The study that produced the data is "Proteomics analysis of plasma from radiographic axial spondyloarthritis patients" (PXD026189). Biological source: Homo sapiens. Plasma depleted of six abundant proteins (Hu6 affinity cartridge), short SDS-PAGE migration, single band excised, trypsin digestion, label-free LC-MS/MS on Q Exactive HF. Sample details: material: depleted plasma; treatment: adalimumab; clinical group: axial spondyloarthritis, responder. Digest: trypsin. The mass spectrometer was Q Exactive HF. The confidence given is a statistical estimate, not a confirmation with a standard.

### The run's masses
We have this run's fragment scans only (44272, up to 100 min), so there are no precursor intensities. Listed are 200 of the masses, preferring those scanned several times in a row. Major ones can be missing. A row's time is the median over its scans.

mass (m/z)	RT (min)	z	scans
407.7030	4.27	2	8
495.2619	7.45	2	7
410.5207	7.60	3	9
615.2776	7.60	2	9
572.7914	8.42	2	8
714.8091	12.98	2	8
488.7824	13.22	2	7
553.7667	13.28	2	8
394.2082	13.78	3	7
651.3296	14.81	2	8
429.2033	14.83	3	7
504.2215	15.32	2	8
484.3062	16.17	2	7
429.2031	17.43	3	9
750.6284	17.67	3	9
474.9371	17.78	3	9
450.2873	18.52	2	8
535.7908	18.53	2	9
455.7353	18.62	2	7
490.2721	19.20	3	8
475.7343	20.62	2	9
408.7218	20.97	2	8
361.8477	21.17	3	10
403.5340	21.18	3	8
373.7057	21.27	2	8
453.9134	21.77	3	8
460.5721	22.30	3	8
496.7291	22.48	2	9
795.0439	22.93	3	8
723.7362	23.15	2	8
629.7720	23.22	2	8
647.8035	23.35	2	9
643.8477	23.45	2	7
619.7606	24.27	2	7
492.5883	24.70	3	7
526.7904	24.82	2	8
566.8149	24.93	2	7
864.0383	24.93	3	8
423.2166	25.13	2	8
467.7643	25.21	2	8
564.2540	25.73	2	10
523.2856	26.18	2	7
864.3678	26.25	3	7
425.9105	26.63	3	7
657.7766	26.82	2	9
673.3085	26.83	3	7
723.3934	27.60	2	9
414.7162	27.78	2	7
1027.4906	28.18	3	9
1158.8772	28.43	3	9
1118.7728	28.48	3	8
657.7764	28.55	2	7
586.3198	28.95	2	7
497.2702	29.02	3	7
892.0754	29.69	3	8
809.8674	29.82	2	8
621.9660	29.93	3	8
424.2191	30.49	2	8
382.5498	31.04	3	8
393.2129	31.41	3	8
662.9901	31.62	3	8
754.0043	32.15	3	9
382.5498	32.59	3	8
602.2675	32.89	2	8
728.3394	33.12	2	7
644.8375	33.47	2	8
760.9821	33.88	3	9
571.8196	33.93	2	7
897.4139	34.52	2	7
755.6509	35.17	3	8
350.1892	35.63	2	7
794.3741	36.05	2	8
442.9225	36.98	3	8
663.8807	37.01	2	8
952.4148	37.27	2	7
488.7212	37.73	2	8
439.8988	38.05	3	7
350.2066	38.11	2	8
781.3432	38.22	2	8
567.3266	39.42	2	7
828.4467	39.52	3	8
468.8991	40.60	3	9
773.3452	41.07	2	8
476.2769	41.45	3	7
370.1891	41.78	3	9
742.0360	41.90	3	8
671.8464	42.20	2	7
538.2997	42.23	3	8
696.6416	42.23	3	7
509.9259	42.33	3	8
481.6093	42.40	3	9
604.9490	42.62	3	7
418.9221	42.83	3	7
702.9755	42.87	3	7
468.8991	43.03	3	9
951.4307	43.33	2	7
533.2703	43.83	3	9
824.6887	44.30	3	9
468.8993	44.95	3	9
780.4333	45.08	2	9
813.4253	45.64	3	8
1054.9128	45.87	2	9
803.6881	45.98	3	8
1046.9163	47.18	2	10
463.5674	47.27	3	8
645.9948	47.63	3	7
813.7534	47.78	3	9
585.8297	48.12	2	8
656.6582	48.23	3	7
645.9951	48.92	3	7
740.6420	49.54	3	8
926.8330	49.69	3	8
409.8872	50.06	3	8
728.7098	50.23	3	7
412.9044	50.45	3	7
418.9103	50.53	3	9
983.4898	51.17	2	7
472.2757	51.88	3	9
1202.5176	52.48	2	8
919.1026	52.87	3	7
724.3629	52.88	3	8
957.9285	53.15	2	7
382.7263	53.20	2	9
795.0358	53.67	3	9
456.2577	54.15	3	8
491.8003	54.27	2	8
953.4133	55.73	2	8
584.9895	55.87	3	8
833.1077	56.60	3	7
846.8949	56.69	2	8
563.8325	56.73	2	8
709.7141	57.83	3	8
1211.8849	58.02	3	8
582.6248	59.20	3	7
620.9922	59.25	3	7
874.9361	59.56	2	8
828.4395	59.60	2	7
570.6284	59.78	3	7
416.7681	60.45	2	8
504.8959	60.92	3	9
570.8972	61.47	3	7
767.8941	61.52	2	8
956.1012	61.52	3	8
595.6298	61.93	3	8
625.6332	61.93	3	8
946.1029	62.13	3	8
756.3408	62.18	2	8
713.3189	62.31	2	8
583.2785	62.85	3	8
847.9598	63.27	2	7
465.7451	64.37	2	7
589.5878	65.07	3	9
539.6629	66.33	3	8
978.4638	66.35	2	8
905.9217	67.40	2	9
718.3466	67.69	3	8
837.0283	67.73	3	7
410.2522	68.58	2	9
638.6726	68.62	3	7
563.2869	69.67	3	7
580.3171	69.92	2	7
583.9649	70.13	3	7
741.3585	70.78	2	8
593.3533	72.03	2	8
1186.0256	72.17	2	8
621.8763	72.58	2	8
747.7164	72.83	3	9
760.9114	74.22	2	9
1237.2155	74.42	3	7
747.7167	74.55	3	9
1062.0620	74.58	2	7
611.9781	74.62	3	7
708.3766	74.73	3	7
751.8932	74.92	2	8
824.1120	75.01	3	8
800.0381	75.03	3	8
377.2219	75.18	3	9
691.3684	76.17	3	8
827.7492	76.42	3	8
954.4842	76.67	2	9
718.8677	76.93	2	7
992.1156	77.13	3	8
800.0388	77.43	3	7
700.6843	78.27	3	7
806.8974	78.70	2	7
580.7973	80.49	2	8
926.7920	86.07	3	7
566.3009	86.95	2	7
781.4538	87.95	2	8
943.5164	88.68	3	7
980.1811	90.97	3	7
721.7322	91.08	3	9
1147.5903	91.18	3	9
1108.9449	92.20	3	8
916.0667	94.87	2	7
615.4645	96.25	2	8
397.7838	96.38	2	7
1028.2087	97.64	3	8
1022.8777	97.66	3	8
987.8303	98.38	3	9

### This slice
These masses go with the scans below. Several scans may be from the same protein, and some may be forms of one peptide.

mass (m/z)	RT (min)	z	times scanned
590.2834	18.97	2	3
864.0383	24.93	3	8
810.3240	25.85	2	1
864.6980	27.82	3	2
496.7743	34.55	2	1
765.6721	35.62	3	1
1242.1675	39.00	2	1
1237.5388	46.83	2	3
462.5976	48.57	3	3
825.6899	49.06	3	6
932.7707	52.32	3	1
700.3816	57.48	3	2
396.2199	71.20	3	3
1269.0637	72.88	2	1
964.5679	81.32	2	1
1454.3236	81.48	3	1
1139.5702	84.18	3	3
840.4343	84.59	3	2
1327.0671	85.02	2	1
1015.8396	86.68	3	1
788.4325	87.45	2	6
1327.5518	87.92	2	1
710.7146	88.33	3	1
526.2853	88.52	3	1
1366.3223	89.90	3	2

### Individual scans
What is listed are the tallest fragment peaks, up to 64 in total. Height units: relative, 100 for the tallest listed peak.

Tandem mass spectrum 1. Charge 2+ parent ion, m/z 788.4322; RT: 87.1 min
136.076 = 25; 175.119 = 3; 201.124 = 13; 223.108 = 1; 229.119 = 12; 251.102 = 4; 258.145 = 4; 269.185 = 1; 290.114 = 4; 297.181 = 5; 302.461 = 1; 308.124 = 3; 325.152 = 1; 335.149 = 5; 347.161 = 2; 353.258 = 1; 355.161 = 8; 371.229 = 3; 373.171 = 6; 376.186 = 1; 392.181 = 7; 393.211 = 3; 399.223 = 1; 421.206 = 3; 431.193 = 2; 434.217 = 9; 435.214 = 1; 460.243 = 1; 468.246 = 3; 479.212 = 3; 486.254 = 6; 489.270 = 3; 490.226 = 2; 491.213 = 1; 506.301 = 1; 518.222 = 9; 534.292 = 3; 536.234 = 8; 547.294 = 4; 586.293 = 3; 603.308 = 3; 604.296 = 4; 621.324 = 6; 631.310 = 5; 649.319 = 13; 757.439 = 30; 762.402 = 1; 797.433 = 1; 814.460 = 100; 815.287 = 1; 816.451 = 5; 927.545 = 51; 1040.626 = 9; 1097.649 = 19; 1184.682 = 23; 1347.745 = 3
Proposed peptides:
#1 DLYSGLIGPLIVC[+57.0215]R (confidence 99%)
Identified fragments:
  814.460 y7
  927.545 y8
  757.439 y6
  136.076 Y immonium
  1184.682 y11
  1097.649 y10
  649.319 b6
  201.124 a2
  229.119 b2
  518.222 b5-H2O
  434.217 y3
  1040.626 y9
  536.234 b5
  392.181 b3
  621.324 a6
  631.310 b6-H2O
  335.149 y2
  258.145 internal SGL
  290.114 internal YSG-H2O
  251.102 internal YS
  175.119 y1
  371.229 internal SGLI
  421.206 internal LYSG
  308.124 internal YSG
  1347.745 y12
  479.212 b4
  762.402 b7
  797.433 y7-NH3
  399.223 y7-NH3++
  223.108 internal YS-CO

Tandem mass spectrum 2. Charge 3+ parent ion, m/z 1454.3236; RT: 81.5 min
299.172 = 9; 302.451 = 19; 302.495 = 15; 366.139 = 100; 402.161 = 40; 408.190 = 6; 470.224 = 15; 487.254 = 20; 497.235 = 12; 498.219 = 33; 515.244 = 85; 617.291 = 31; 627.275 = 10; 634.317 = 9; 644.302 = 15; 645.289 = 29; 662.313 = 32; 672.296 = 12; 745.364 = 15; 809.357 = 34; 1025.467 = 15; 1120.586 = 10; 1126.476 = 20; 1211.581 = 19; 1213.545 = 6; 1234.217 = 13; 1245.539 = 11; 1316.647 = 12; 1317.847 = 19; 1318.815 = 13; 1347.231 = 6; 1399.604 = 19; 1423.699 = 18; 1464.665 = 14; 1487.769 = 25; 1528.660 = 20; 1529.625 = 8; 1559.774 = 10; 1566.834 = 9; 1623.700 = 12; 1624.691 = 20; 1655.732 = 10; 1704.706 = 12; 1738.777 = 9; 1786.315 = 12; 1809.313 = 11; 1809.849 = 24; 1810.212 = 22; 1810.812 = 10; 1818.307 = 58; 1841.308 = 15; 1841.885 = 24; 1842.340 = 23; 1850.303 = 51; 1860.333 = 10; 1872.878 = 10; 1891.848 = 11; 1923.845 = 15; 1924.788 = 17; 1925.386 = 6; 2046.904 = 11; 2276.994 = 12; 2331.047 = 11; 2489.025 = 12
Proposed peptides:
#1 DTANLFPQTSLTLHM[+15.9949]WPDTEGTFNVEC[+57.0215]LTTDHYTGGM[+15.9949]K (confidence 90%)
Identified fragments:
  515.244 b5
  1818.307 y32-CH4SO++
  1850.303 y32++
  402.161 b4
  809.357 y7
  498.219 b5-NH3
  662.313 b6
  645.289 b6-NH3
  1126.476 y10
  1528.660 y13
  1399.604 y12
  644.302 b6-H2O
  745.364 y7-CH4SO
  1923.845 y33++
  1841.308 y32-H2O++
  497.235 b5-H2O
  2489.025 y22
  2276.994 y20
  672.296 y6
  1891.848 y33-CH4SO++
  2046.904 y18
  1872.878 b16
  634.317 a6
  299.172 internal ANL
  408.190 y4

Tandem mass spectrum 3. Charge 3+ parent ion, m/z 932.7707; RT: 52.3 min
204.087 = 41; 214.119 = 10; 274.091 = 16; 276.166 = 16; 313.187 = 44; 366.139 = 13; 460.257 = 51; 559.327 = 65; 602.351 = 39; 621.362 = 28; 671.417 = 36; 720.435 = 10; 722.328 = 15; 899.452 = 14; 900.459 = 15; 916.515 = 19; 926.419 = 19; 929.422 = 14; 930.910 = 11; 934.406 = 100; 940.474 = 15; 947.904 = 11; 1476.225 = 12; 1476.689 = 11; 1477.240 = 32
Proposed peptides: unassigned

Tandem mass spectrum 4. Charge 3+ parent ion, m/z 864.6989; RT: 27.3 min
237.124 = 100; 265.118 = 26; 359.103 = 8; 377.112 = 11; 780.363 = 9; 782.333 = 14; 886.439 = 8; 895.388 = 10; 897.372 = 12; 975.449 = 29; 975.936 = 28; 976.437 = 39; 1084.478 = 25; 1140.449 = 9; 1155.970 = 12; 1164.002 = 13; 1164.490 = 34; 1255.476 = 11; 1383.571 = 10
Proposed peptides:
#1 TYC[+57.0215]SEPEKVDKDNEDFQ[+0.9840]ESN[+0.9840]R (confidence 85%)
Identified fragments:
  237.124 a2
  976.437 y16++
  1164.490 y19++
  265.118 b2
  1084.478 y18++
  782.333 y6
  897.372 y7
  1155.970 y19-NH3++
  377.112 internal C[+57.0215]SE
  1255.476 y10
  1383.571 y11
  1140.449 y9
  359.103 internal C[+57.0215]SE-H2O

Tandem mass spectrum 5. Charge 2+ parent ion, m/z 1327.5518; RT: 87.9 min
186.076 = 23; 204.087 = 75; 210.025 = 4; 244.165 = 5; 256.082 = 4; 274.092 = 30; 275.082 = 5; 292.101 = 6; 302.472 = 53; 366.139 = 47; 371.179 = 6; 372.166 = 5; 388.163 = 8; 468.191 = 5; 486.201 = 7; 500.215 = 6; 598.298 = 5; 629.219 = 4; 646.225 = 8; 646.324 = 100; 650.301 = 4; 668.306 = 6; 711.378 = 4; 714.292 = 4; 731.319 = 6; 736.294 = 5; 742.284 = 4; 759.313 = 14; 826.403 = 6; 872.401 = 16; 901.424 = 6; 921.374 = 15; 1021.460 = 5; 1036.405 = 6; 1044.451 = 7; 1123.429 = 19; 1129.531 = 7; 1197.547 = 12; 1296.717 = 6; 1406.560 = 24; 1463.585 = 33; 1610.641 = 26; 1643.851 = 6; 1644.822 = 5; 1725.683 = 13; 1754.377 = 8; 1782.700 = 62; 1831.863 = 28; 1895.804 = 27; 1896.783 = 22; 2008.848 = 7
Proposed peptides:
#1 C[+57.0215]PIN[+0.9840]C[+57.0215]LLGDFGPWSDC[+57.0215]DPC[+57.0215]IEK (confidence 98%)
Identified fragments:
  646.324 y5
  1782.700 y15
  1463.585 y12
  1895.804 y16
  1610.641 y13
  1406.560 y11
  1123.429 y9
  872.401 b7
  921.374 y7
  759.313 b6
  1725.683 y14
  646.225 b5
  2008.848 y17
  1044.451 b9
  486.201 b4
  1036.405 y8
  500.215 internal PC[+57.0215]IE
  731.319 a6
  371.179 b3
  468.191 b4-H2O
  742.284 b6-NH3

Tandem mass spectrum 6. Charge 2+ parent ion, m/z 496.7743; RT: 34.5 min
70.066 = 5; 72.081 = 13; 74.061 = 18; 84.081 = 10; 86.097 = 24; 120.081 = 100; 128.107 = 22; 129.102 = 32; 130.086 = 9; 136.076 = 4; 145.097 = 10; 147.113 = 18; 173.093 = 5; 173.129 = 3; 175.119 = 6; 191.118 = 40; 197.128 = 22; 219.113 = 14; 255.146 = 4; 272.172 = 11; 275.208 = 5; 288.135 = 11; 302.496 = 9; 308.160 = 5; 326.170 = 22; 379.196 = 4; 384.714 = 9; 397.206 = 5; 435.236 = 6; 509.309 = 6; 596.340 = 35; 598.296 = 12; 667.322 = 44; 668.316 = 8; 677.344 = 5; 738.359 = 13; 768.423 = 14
Proposed peptides:
#1 [-17.0265]-QITASSFKK (confidence 99%)
Identified fragments:
  120.081 F immonium
  596.340 y5
  129.102 y1-H2O
  86.097 L/I immonium
  197.128 a2
  326.170 b3
  147.113 y1
  74.061 T immonium
  768.423 y7
  145.097 internal TA-CO
  84.081 K-NH3 immonium
  384.714 y7++
  130.086 y1-NH3
  509.309 y4
  173.093 internal TA
  308.160 b3-H2O
  397.206 b4
  275.208 y2
  379.196 b4-H2O

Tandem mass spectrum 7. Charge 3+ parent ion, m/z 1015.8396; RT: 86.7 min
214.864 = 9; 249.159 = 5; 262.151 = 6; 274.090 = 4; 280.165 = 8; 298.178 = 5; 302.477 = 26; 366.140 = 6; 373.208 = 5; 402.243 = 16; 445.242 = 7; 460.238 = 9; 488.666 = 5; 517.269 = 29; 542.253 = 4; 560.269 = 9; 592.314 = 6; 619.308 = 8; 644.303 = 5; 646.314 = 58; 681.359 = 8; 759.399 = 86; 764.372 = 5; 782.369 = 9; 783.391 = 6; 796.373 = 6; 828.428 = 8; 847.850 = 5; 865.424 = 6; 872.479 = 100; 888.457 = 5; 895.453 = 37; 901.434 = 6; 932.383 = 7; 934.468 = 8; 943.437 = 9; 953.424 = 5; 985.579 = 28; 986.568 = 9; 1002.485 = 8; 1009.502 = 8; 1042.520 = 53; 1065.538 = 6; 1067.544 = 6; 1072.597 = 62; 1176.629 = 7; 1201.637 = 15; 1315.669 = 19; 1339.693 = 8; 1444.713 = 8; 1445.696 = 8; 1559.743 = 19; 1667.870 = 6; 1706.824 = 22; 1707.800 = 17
Proposed peptides:
#1 VDKEFYLFPTVFDENESLLLEDNIR (confidence 99%)
Identified fragments:
  872.479 y7
  759.399 y6
  1072.597 y9
  646.314 y5
  1042.520 b8
  895.453 b7
  517.269 y4
  985.579 y8
  1706.824 y14
  1559.743 y13
  1315.669 y11
  402.243 y3
  1201.637 y10
  560.269 internal PTVFD
  782.369 b6
  619.308 b5
  1444.713 y12
  280.165 internal PTV-H2O
  1002.485 y17++
  1339.693 b11
  445.242 internal FPTV
  592.314 y10-H2O++
  764.372 b6-H2O
  298.178 internal PTV

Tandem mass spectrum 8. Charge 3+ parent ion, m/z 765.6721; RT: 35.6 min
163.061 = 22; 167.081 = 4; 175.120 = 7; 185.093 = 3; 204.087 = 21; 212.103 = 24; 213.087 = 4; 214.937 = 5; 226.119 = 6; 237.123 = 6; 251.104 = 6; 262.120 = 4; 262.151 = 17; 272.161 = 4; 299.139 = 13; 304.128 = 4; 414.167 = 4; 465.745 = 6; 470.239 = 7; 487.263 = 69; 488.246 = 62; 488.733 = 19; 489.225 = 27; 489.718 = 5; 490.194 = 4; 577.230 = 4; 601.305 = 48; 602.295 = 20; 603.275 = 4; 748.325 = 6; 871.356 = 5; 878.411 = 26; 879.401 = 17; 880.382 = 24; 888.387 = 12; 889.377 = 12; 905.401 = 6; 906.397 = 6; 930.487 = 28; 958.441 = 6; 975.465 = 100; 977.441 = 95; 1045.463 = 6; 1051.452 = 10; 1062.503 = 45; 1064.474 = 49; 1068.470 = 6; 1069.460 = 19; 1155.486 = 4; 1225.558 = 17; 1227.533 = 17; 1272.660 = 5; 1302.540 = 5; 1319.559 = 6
Proposed peptides:
#1 FNKN[+0.9840]N[+0.9840]EGTYYSPNYNPQSR (confidence 20%)
#2 FNKNNEGTYYSPN[+0.9840]YN[+0.9840]PQSR (confidence 15%)
#3 FNKNNEGTYYSPN[+0.9840]YNPQ[+0.9840]SR (confidence 10%)
#4 FNKN[+0.9840]NEGTYYSPNYN[+0.9840]PQSR (confidence 10%)
Identified fragments (top candidate):
  975.465 y8
  487.263 y4
  601.305 y5
  1062.503 y9
  878.411 y7
  262.151 y2
  1225.558 y10
  889.377 b8-H2O
  175.120 y1
  470.239 y4-NH3
  958.441 y8-NH3
  1045.463 y9-NH3
  1302.540 b11-H2O
  262.120 b2
  414.167 internal YYS

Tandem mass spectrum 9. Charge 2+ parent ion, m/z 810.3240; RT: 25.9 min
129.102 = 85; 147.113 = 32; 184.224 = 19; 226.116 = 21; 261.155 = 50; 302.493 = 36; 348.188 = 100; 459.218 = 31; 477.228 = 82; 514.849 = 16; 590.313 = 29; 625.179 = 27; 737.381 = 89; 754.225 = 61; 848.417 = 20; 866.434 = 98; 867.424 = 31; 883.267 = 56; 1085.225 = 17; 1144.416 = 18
Proposed peptides:
#1 VNKDDEEFIESNK plus an iron(III) ion in place of three protons (+52.911 Da), site not determined (confidence 90%)
Identified fragments:
  348.188 y3
  866.434 y7
  737.381 y6
  129.102 y1-H2O
  477.228 y4
  754.225 b6
  883.267 b7
  261.155 y2
  147.113 y1
  459.218 y4-H2O
  590.313 y5
  625.179 b5
  848.417 y7-H2O

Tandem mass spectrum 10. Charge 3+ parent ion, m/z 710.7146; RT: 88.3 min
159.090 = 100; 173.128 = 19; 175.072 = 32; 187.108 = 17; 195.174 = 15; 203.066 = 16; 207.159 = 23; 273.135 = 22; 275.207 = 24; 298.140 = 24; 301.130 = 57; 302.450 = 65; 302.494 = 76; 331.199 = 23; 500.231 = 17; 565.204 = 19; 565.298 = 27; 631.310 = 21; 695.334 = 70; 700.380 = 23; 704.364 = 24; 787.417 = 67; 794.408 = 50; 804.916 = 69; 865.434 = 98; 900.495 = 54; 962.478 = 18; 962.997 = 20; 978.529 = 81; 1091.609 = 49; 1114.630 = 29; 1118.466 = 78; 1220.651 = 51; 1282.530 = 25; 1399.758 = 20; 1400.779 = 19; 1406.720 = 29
Proposed peptides: none found

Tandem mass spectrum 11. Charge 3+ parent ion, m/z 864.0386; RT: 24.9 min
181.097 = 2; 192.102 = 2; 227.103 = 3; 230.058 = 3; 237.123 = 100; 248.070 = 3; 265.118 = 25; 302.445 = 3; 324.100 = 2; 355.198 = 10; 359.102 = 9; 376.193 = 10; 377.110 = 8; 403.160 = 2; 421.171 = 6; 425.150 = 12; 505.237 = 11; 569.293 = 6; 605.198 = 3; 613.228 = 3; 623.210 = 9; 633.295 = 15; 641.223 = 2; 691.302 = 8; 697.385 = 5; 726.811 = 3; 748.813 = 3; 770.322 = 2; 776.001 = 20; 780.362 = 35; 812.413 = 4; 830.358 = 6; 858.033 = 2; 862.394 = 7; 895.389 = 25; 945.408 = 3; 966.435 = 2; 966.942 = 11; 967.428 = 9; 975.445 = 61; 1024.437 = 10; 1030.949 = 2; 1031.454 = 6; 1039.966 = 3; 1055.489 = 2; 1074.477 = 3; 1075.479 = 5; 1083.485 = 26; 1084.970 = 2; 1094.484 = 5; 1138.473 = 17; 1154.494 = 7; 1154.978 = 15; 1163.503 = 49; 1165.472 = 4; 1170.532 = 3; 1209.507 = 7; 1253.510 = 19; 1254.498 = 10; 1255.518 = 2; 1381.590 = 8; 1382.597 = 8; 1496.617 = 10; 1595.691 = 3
Relative to scan 4, the neutral mass is about 1.98 Da lighter. Shared peaks include scan 4's b2. Shifted by that mass: scan 4's y6 to 780.362, y7 to 895.389, y9 to 1138.473, y10 to 1253.510, y11 to 1381.590.
Proposed peptides:
#1 TYC[+57.0215]SEPEKVDKDNEDFQESNR (confidence 99%)
Identified fragments:
  237.123 a2
  975.445 y16++
  1163.503 y19++
  780.362 y6
  1083.485 y18++
  265.118 b2
  895.389 y7
  776.001 y19+++
  1253.510 y10
  1138.473 y9
  1154.978 y19-NH3++
  633.295 y5
  425.150 b3
  505.237 y4
  966.942 y16-NH3++
  1024.437 y8
  376.193 y3
  1496.617 y12
  355.198 internal PEK
  359.102 internal C[+57.0215]SE-H2O
  623.210 b5-H2O
  1382.597 y11 isotope
  377.110 internal C[+57.0215]SE
  1381.590 y11
  691.302 y11++
  862.394 y14++
  1154.494 y19-H2O++
  1209.507 b10
  830.358 y20+++
  569.293 internal PEKVD
  1031.454 y17-NH3++
  697.385 internal PEKVDK
  1094.484 b9
  1039.966 y17++
  748.813 y12++
  248.070 internal C[+57.0215]S
  1595.691 y13
  230.058 internal C[+57.0215]S-H2O
  227.103 internal EP
  613.228 a5
  1074.477 y18-H2O++
  726.811 b12++
  324.100 internal YC[+57.0215]
  858.033 prec-H2O+++
  1030.949 y17-H2O++
  966.435 y16-H2O++
  641.223 b5

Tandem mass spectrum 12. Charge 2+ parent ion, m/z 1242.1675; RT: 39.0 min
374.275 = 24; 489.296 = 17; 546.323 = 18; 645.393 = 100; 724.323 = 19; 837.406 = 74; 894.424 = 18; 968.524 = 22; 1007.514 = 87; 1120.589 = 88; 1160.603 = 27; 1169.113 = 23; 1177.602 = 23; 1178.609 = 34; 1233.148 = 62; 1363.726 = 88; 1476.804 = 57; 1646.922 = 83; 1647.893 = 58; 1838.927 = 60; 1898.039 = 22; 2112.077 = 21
Proposed peptides:
#1 KAEEEHLGILGPQLHADVGDKVK (confidence 99%)
Identified fragments:
  645.393 y6
  1120.589 b10
  1363.726 y13
  1007.514 b9
  1646.922 y16
  837.406 b7
  1233.148 prec-H2O++
  1838.927 b17
  1476.804 y14
  1160.603 b11-NH3
  374.275 y3
  1169.113 b22++
  1177.602 b11
  968.524 y9
  724.323 b6
  894.424 b8
  546.323 y5
  489.296 y4

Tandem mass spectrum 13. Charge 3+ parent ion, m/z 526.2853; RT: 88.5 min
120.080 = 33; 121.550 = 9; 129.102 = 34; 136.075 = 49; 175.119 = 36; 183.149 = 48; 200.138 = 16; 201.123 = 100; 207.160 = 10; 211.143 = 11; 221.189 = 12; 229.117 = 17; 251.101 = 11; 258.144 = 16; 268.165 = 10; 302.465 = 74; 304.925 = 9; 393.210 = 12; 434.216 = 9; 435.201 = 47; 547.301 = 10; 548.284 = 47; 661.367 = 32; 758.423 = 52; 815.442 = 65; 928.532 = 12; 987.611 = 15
Proposed peptides: not identified

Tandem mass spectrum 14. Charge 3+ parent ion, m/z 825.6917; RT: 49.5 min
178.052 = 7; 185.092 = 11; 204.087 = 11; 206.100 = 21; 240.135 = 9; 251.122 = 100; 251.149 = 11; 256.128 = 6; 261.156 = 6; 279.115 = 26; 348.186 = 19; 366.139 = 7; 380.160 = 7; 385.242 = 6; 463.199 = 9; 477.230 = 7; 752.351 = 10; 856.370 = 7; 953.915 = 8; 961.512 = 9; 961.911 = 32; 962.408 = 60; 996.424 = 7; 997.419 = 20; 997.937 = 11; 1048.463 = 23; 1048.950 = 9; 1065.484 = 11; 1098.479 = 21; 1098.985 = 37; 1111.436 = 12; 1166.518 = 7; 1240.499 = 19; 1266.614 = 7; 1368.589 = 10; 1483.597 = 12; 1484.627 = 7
Proposed peptides:
#1 MFTTAPDQ[+0.9840]VDKEDEDFQESNK (confidence 50%)
#2 MFTTAPDQVDKEDEDFQESNK isolated at M+1 (confidence 45%)
Identified fragments (top candidate):
  251.122 a2
  962.408 y16++
  1098.985 y19++
  279.115 b2
  1048.463 y18++
  1240.499 y10
  348.186 y3
  1111.436 y9
  1483.597 y12
  997.937 y17++
  752.351 y6
  1368.589 y11
  463.199 b4-H2O
  380.160 b3
  477.230 y4
  856.370 y14++
  996.424 y8
  261.156 y2

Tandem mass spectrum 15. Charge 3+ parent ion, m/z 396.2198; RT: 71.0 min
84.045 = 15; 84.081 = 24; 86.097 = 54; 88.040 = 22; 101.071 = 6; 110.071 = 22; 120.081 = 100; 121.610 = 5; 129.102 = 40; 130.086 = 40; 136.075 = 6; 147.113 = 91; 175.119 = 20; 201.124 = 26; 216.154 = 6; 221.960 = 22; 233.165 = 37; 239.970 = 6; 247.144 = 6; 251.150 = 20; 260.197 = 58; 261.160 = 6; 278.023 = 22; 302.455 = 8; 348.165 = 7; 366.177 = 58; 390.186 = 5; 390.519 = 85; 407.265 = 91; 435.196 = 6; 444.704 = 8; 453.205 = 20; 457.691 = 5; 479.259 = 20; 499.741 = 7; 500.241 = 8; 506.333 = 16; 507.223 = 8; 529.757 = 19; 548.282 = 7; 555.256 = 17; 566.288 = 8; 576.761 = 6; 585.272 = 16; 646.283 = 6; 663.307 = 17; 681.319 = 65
Proposed peptides:
#1 DLHLSDVFLK (confidence 99%)
Identified fragments:
  120.081 F immonium
  147.113 y1
  407.265 y3
  681.319 b6
  260.197 y2
  366.177 b3
  86.097 L/I immonium
  129.102 y1-H2O
  130.086 y1-NH3
  233.165 internal FL-CO
  201.124 a2
  84.081 K-NH3 immonium
  110.071 H immonium
  88.040 a1
  479.259 b4
  251.150 internal LH
  663.307 b6-H2O
  506.333 y4
  566.288 b5
  548.282 b5-H2O
  348.165 b3-H2O
  261.160 internal FL
  247.144 internal VF

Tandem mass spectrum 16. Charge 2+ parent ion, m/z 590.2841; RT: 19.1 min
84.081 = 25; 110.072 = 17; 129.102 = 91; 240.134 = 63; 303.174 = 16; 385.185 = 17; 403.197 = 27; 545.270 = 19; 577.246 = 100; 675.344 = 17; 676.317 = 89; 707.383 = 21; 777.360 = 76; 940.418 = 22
Proposed peptides:
#1 [-17.0265]-QKYTVNQC[+57.0215]R (confidence 99%)
Identified fragments:
  577.246 y4
  676.317 y5
  777.360 y6
  240.134 b2
  403.197 b3
  84.081 K-NH3 immonium
  940.418 y7
  385.185 b3-H2O

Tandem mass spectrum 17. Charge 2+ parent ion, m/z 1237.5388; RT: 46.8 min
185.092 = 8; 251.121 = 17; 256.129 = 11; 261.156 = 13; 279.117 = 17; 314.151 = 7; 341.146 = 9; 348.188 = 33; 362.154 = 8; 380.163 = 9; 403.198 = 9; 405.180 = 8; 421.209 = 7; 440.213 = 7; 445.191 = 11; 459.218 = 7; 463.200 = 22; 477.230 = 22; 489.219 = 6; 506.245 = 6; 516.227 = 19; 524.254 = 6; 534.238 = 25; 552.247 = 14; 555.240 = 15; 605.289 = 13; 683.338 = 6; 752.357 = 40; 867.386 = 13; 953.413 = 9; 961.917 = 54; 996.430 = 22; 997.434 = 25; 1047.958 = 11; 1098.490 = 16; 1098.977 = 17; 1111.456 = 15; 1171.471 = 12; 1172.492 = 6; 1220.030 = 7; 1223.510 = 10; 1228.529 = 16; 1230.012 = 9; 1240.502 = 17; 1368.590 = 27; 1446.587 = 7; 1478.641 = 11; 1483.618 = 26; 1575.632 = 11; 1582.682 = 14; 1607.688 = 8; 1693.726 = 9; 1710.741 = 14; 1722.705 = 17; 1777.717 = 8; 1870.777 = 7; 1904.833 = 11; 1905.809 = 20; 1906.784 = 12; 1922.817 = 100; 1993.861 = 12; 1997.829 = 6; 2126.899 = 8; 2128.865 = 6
Proposed peptides:
#1 MFTTAPDQVDKEDEDFQESNK (confidence 99%)
Identified fragments:
  1922.817 y16
  961.917 y16++
  752.357 y6
  348.188 y3
  1368.590 y11
  1483.618 y12
  534.238 b5-H2O
  997.434 y17++
  463.200 b4-H2O
  996.430 y8
  477.230 y4
  1905.809 y16-NH3
  1240.502 y10
  1722.705 b15
  279.117 b2
  251.121 a2
  1228.529 prec-H2O++
  1098.490 y19++
  1111.456 y9
  555.240 internal PDQVD
  1582.682 y13
  1710.741 y14
  552.247 b5
  867.386 y7
  261.156 y2
  605.289 y5
  1993.861 y17
  1478.641 b13
  1047.958 y18++
  1904.833 y16-H2O
  341.146 internal PDQ
  1693.726 y14-NH3
  380.163 b3
  953.413 y16-NH3++
  2126.899 b18
  405.180 internal FQE
  1607.688 b14
  362.154 b3-H2O
  440.213 internal PDQV
  459.218 y4-H2O
  421.209 internal FTTA
  524.254 a5
  683.338 internal PDQVDK
  1997.829 b17

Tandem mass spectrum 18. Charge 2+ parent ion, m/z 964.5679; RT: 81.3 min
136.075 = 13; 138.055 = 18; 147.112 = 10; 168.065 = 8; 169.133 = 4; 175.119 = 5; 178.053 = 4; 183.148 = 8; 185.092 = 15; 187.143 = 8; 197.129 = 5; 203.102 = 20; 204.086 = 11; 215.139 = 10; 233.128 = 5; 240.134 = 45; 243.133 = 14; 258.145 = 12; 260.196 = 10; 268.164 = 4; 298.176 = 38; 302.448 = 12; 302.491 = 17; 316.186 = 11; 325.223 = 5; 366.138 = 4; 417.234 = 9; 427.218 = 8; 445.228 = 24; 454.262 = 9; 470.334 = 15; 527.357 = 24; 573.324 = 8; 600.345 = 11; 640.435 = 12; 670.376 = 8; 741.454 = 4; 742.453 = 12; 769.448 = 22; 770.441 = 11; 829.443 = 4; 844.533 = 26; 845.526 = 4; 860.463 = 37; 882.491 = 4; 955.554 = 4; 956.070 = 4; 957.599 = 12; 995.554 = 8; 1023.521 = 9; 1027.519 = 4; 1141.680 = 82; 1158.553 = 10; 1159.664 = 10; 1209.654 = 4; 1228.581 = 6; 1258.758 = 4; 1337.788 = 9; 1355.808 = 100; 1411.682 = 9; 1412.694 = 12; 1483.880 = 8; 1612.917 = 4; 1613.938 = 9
Proposed peptides:
#1 TTIEKPVW[+15.9949]LGFLGPIIK (confidence 90%)
Identified fragments:
  1355.808 y12
  240.134 internal EK-H2O
  298.176 b3-H2O
  844.533 y8
  527.357 y5
  445.228 b4
  769.448 b7
  203.102 b2
  185.092 b2-H2O
  470.334 y4
  243.133 internal IE
  640.435 y6
  742.453 y13++
  258.145 internal EK
  957.599 y9
  316.186 b3
  215.139 internal TI
  147.112 y1
  260.196 y2
  417.234 a4
  454.262 internal EKPV
  427.218 b4-H2O
  573.324 b5
  670.376 b6
  1483.880 y13
  187.143 internal TI-CO
  325.223 internal KPV
  197.129 internal PV
  955.554 prec-H2O++
  169.133 internal PV-CO
  268.164 internal LGP
  1258.758 y11

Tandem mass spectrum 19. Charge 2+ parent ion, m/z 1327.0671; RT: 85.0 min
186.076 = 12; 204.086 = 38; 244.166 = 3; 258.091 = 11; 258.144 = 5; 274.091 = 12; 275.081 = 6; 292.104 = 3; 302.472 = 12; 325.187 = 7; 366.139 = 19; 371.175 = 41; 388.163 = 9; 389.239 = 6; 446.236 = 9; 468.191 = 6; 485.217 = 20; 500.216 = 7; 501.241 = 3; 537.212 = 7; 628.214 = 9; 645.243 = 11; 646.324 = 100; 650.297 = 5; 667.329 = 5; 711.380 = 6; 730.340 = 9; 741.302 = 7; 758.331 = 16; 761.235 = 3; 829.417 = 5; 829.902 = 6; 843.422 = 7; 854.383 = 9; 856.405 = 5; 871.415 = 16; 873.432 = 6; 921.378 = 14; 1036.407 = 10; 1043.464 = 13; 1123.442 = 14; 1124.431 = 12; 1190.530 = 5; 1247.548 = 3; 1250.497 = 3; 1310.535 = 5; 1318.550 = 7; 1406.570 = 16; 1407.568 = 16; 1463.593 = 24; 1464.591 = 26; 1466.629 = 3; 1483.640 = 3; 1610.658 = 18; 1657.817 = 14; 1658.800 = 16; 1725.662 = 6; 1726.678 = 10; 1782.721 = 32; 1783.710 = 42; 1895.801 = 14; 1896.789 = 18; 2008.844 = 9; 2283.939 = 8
Against scan 5, this peptide measures about 0.97 Da lighter. Recurring here: scan 5's y7, y8, y9, y11, y12, y13, y15 and y16. Shifted by that mass: scan 5's b5 to 645.243, b6 to 758.331, b7 to 871.415, b9 to 1043.464.
Proposed peptides:
#1 C[+57.0215]PINC[+57.0215]LLGDFGPWSDC[+57.0215]DPC[+57.0215]IEK (confidence 99%)
Identified fragments:
  646.324 y5
  1783.710 y15 isotope
  371.175 b3
  1782.721 y15
  1464.591 y12 isotope
  1463.593 y12
  485.217 b4
  1610.658 y13
  1896.789 y16 isotope
  1407.568 y11 isotope
  871.415 b7
  1406.570 y11
  758.331 b6
  1895.801 y16
  1123.442 y9
  921.378 y7
  1043.464 b9
  258.091 b2
  645.243 b5
  1036.407 y8
  730.340 a6
  854.383 b7-NH3
  388.163 internal INC[+57.0215]
  741.302 b6-NH3
  1318.550 prec-NH3++
  500.216 internal PC[+57.0215]IE
  843.422 a7
  325.187 internal PIN
  711.380 internal PINC[+57.0215]LL
  468.191 b4-NH3
  275.081 internal NC[+57.0215]
  389.239 y3
  1190.530 b10
  258.144 y2-H2O
  1247.548 b11

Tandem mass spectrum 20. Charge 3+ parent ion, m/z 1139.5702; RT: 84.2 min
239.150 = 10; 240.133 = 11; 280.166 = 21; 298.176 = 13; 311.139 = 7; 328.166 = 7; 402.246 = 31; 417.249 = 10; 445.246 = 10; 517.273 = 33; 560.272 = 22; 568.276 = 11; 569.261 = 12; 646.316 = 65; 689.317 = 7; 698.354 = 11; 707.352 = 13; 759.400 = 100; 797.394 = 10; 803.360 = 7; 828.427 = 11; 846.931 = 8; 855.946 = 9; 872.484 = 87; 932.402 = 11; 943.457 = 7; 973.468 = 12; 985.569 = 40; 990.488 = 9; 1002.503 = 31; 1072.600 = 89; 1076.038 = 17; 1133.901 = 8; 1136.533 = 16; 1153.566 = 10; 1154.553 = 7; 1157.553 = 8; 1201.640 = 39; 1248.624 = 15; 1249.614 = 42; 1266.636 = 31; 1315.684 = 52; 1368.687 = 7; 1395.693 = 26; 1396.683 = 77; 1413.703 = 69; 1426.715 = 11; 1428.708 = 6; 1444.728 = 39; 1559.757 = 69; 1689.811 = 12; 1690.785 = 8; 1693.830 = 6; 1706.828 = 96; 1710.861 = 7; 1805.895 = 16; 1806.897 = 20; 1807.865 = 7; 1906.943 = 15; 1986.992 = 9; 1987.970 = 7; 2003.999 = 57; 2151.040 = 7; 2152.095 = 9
Against scan 7, the neutral mass is about 371.19 Da heavier. Shared peaks include that scan's y8, y9, y10, y11, y12, y13, y14 and y17++. Shifted by that mass: scan 7's b5 to 990.488 (b8 here), b7 to 1266.636 (b10 here), b8 to 1413.703 (b11 here), b11 to 1710.861 (b14 here).
Proposed peptides:
#1 QKDVDKEFYLFPTVFDENESLLLEDNIR (confidence 99%)
Identified fragments:
  759.400 y6
  1706.828 y14
  1072.600 y9
  872.484 y7
  1396.683 b11-NH3
  1559.757 y13
  1413.703 b11
  646.316 y5
  2003.999 y17
  1315.684 y11
  1249.614 b10-NH3
  985.569 y8
  1444.728 y12
  1201.640 y10
  517.273 y4
  1266.636 b10
  402.246 y3
  1002.503 y17++
  1395.693 b11-H2O
  560.272 internal PTVFD
  280.166 internal PTV-H2O
  1806.897 y15 isotope
  1076.038 y18++
  1805.895 y15
  1136.533 b9-NH3
  1248.624 b10-H2O
  1906.943 y16
  298.176 internal PTV
  707.352 b11++
  569.261 b5-NH3
  1689.811 y14-NH3
  973.468 b8-NH3
  240.133 b2-NH3
  568.276 b5-H2O
  698.354 b11-H2O++
  1426.715 y12-H2O
  797.394 b13-H2O++
  239.150 b2-H2O
  445.246 internal FPTV
  990.488 b8
  855.946 b14++
  846.931 b14-H2O++
  1133.901 prec-NH3+++
  2151.040 y18
  689.317 internal PTVFDE
  1710.861 b14
  311.139 internal FY
  1693.830 b14-NH3

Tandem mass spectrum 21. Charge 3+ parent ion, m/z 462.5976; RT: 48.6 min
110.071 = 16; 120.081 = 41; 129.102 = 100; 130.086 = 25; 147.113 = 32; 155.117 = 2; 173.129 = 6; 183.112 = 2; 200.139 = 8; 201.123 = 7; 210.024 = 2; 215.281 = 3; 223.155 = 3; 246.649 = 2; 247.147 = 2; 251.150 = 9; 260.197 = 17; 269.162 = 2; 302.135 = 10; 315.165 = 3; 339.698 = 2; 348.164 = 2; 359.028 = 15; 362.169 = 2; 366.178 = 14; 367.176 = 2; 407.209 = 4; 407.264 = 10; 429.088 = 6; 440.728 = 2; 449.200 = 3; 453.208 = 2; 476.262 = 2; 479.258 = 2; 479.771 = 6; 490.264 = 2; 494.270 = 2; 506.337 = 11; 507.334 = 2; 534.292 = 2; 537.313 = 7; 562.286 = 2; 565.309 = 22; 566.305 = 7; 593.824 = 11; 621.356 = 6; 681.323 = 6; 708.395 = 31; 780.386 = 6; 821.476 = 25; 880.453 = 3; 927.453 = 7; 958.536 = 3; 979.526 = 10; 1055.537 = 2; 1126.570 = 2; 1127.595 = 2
Compared with scan 15, this peptide measures about 199.13 Da heavier. Recurring here: that scan's y1, y2, y3 and y4. Moved by the same mass: scan 15's b3 to 565.309 (b5 here), b6 to 880.453 (b8 here).
Proposed peptides:
#1 AKDLHLSDVFLK (confidence 99%)
Identified fragments:
  129.102 y1-H2O
  120.081 F immonium
  147.113 y1
  708.395 y6
  130.086 y1-NH3
  821.476 y7
  565.309 b5
  260.197 y2
  110.071 H immonium
  366.178 internal DLH
  593.824 y10++
  506.337 y4
  979.526 b9
  302.135 internal SDV
  407.264 y3
  251.150 internal LH
  200.139 b2
  537.313 a5
  201.123 internal LS
  621.356 y5
  173.129 internal LS-CO
  479.771 y8++
  315.165 b3
  223.155 internal LH-CO
  958.536 y8
  449.200 internal SDVF
  880.453 b8
  490.264 b9++
  494.270 internal KDLH
  183.112 b2-NH3
  479.258 internal DLHL
  339.698 b6++
  453.208 internal HLSD
  362.169 internal DVF
  440.728 b8++

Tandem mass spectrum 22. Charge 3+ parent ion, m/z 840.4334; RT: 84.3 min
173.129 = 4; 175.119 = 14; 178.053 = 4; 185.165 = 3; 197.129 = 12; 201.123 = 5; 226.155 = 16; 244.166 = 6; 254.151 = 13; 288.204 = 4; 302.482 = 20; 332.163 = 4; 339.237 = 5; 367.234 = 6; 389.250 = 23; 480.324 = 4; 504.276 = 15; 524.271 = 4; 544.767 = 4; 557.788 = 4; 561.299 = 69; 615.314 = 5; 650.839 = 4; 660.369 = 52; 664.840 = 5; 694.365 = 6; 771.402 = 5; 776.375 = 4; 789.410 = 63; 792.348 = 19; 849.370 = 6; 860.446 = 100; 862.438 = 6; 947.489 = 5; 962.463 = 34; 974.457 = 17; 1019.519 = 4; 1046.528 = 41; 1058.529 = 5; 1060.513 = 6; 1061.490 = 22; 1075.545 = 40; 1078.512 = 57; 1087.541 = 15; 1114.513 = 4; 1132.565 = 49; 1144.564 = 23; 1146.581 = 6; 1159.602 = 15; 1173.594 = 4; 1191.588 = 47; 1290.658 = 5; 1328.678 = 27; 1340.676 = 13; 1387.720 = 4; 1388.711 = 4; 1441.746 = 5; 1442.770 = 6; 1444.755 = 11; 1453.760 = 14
Proposed peptides:
#1 GPEEEHLGILGPVIW[+31.9898]AEVGDTIR (confidence 90%)
Identified fragments:
  860.446 y8
  561.299 y5
  789.410 y7
  1078.512 y9
  660.369 y6
  1132.565 b11
  1191.588 y10
  1075.545 b10
  962.463 b9
  1328.678 b13
  389.250 y3
  1061.490 y9-NH3
  792.348 b7
  504.276 y4
  175.119 y1
  254.151 internal GPV
  197.129 internal PV
  1444.755 y13
  849.370 b8
  1060.513 y9-H2O
  694.365 y12++
  367.234 internal LGPV
  1290.658 y11
  664.840 b13++
  1441.746 b14
  771.402 y7-H2O
  615.314 b12++
  288.204 y2
  1173.594 y10-H2O
  1387.720 y12
  557.788 b11-H2O++

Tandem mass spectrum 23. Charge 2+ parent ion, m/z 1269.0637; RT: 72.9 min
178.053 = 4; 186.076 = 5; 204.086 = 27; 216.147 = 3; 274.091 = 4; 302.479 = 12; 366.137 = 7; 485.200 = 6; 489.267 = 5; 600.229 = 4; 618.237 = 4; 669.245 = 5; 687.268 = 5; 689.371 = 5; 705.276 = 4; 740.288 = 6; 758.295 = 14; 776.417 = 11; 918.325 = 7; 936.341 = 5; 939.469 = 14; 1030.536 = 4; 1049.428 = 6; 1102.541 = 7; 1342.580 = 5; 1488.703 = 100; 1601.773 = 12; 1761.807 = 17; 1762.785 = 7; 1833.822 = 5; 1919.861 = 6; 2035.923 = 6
Proposed peptides:
#1 SGAGTEDSAC[+57.0215]IPW[+31.9898]AYYSTVDQVK (confidence 40%)
Identified fragments:
  1488.703 y12
  1761.807 y14
  758.295 b9-H2O
  939.469 y8
  1601.773 y13
  776.417 y7
  1102.541 y9
  918.325 b10-H2O
  485.200 b6-H2O
  1049.428 b11
  1919.861 y16
  489.267 y4
  687.268 b8-H2O
  689.371 y6
  936.341 b10
  618.237 b7
  705.276 b8
  600.229 b7-H2O

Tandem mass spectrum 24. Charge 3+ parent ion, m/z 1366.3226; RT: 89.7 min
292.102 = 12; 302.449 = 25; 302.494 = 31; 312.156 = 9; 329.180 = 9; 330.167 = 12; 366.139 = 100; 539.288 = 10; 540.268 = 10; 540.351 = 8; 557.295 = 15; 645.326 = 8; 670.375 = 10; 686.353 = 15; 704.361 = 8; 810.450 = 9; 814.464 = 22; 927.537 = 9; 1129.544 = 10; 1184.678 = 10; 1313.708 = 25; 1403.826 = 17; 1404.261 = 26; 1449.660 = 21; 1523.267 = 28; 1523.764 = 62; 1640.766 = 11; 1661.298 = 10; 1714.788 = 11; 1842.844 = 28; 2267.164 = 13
Proposed peptides:
#1 IDTINLFPATLFDAYM[+15.9949]VAQNPGEWM[+15.9949]LSC[+57.0215]QNLNHLK (confidence 15%)
#2 IDTINLFPATLFDAYM[+15.9949]VAQNP[+15.9949]GEWMLSC[+57.0215]QNLNHLK (confidence 5%)
#3 IDTINLFPATLFDAYM[+15.9949]VAQNPGEW[+15.9949]MLSC[+57.0215]QNLNHLK (confidence 5%)
#4 IDTINLFPATLFDAYM[+15.9949]VAQNPGEWMLSC[+57.0215]QNLNH[+15.9949]LK (confidence 5%)
Identified fragments (top candidate):
  1842.844 y15
  1449.660 y24++
  557.295 b5
  330.167 b3
  1640.766 y28++
  670.375 b6
  540.268 b5-NH3
  539.288 b5-H2O
  312.156 b3-H2O
  329.180 internal TIN
  645.326 internal PATLFD

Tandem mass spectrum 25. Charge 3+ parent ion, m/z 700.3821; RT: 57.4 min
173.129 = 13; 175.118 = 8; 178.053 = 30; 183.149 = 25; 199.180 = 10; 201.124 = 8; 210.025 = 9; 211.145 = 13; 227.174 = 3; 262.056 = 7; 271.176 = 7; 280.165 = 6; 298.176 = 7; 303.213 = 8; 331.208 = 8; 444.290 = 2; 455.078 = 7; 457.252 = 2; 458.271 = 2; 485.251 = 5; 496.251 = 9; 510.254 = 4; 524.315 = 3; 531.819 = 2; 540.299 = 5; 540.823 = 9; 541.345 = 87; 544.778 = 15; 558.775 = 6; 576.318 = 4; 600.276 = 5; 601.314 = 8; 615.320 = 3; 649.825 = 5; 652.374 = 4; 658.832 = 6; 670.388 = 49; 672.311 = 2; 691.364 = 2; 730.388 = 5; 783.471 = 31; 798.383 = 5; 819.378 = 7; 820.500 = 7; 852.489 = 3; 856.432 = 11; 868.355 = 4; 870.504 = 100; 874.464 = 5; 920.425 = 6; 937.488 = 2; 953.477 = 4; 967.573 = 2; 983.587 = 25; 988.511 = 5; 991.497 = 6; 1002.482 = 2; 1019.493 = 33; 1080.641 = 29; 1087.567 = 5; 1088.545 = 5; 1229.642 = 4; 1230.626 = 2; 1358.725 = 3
Proposed peptides:
#1 VTFHN[+0.9840]KGAYPLSIEPIGVR (confidence 98%)
Identified fragments:
  870.504 y8
  541.345 y5
  670.388 y6
  1019.493 b9
  783.471 y7
  1080.641 y10
  983.587 y9
  183.149 internal PL-CO
  173.129 a2
  211.145 internal PL
  856.432 b8
  540.823 y10++
  201.124 b2
  175.118 y1
  331.208 y3
  271.176 y5++
  298.176 internal PLS
  558.775 b10++
  658.832 b12++
  280.165 internal PLS-H2O
  991.497 a9
  600.276 b5
  485.251 b4
  649.825 b12-H2O++
  540.299 internal PLSIE
  652.374 y6-H2O
  1229.642 b11
  510.254 b9++
  615.320 b11++
  524.315 y5-NH3
  852.489 y8-H2O
  444.290 y4
  531.819 y10-H2O++
  457.252 a4

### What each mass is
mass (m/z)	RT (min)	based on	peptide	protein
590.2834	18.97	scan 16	[-17.0265]-QKYTVNQC[+57.0215]R	CP
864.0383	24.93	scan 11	TYC[+57.0215]SEPEKVDKDNEDFQESNR	CP
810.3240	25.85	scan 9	VNKDDEEFIESNK + an iron(III) ion in place of three protons (+52.911 Da) (site open)	CP
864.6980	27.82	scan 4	TYC[+57.0215]SEPEKVDKDNEDFQ[+0.9840]ESN[+0.9840]R	CP
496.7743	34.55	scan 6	[-17.0265]-QITASSFKK	F5
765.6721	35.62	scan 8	FNKN[+0.9840]N[+0.9840]EGTYYSPNYNPQSR (only a guess)	CP, if the peptide is right
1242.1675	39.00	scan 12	KAEEEHLGILGPQLHADVGDKVK	CP
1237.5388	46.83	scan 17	MFTTAPDQVDKEDEDFQESNK	CP
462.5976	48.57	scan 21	AKDLHLSDVFLK	C6
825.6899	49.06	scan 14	MFTTAPDQ[+0.9840]VDKEDEDFQESNK (uncertain)	CP
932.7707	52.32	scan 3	unassigned	-
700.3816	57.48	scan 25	VTFHN[+0.9840]KGAYPLSIEPIGVR	CP
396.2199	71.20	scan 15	DLHLSDVFLK	C6
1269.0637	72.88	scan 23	SGAGTEDSAC[+57.0215]IPW[+31.9898]AYYSTVDQVK (only a guess)	CP, if the peptide is right
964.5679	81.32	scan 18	TTIEKPVW[+15.9949]LGFLGPIIK	CP
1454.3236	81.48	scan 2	DTANLFPQTSLTLHM[+15.9949]WPDTEGTFNVEC[+57.0215]LTTDHYTGGM[+15.9949]K	CP
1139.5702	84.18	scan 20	QKDVDKEFYLFPTVFDENESLLLEDNIR	CP
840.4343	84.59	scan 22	GPEEEHLGILGPVIW[+31.9898]AEVGDTIR	CP
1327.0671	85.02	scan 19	C[+57.0215]PINC[+57.0215]LLGDFGPWSDC[+57.0215]DPC[+57.0215]IEK	C6
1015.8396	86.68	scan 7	VDKEFYLFPTVFDENESLLLEDNIR	CP
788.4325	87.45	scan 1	DLYSGLIGPLIVC[+57.0215]R	CP
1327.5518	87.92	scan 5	C[+57.0215]PIN[+0.9840]C[+57.0215]LLGDFGPWSDC[+57.0215]DPC[+57.0215]IEK	C6
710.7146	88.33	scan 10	unassigned	-
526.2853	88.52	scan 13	unassigned	-
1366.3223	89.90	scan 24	IDTINLFPATLFDAYM[+15.9949]VAQNPGEWM[+15.9949]LSC[+57.0215]QNLNHLK (only a guess)	CP, if the peptide is right

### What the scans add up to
- Scans 1, 2, 4, 7, 9, 11, 12, 14, 16, 17, 18, 20, 22 and 25: 12 peptides of Ceruloplasmin (CP, P00450). These scans cover residues 82-98, 238-258, 440-481, 571-619, 673-719, 799-821, 888-901 and 945-957 of its 1065 residues. Scans 8, 23 and 24 may belong here too.
- Scans 5, 15, 19 and 21: 3 peptides of Complement component C6 (C6, P13671). These scans cover residues 78-99 and 329-340 of its 934 residues.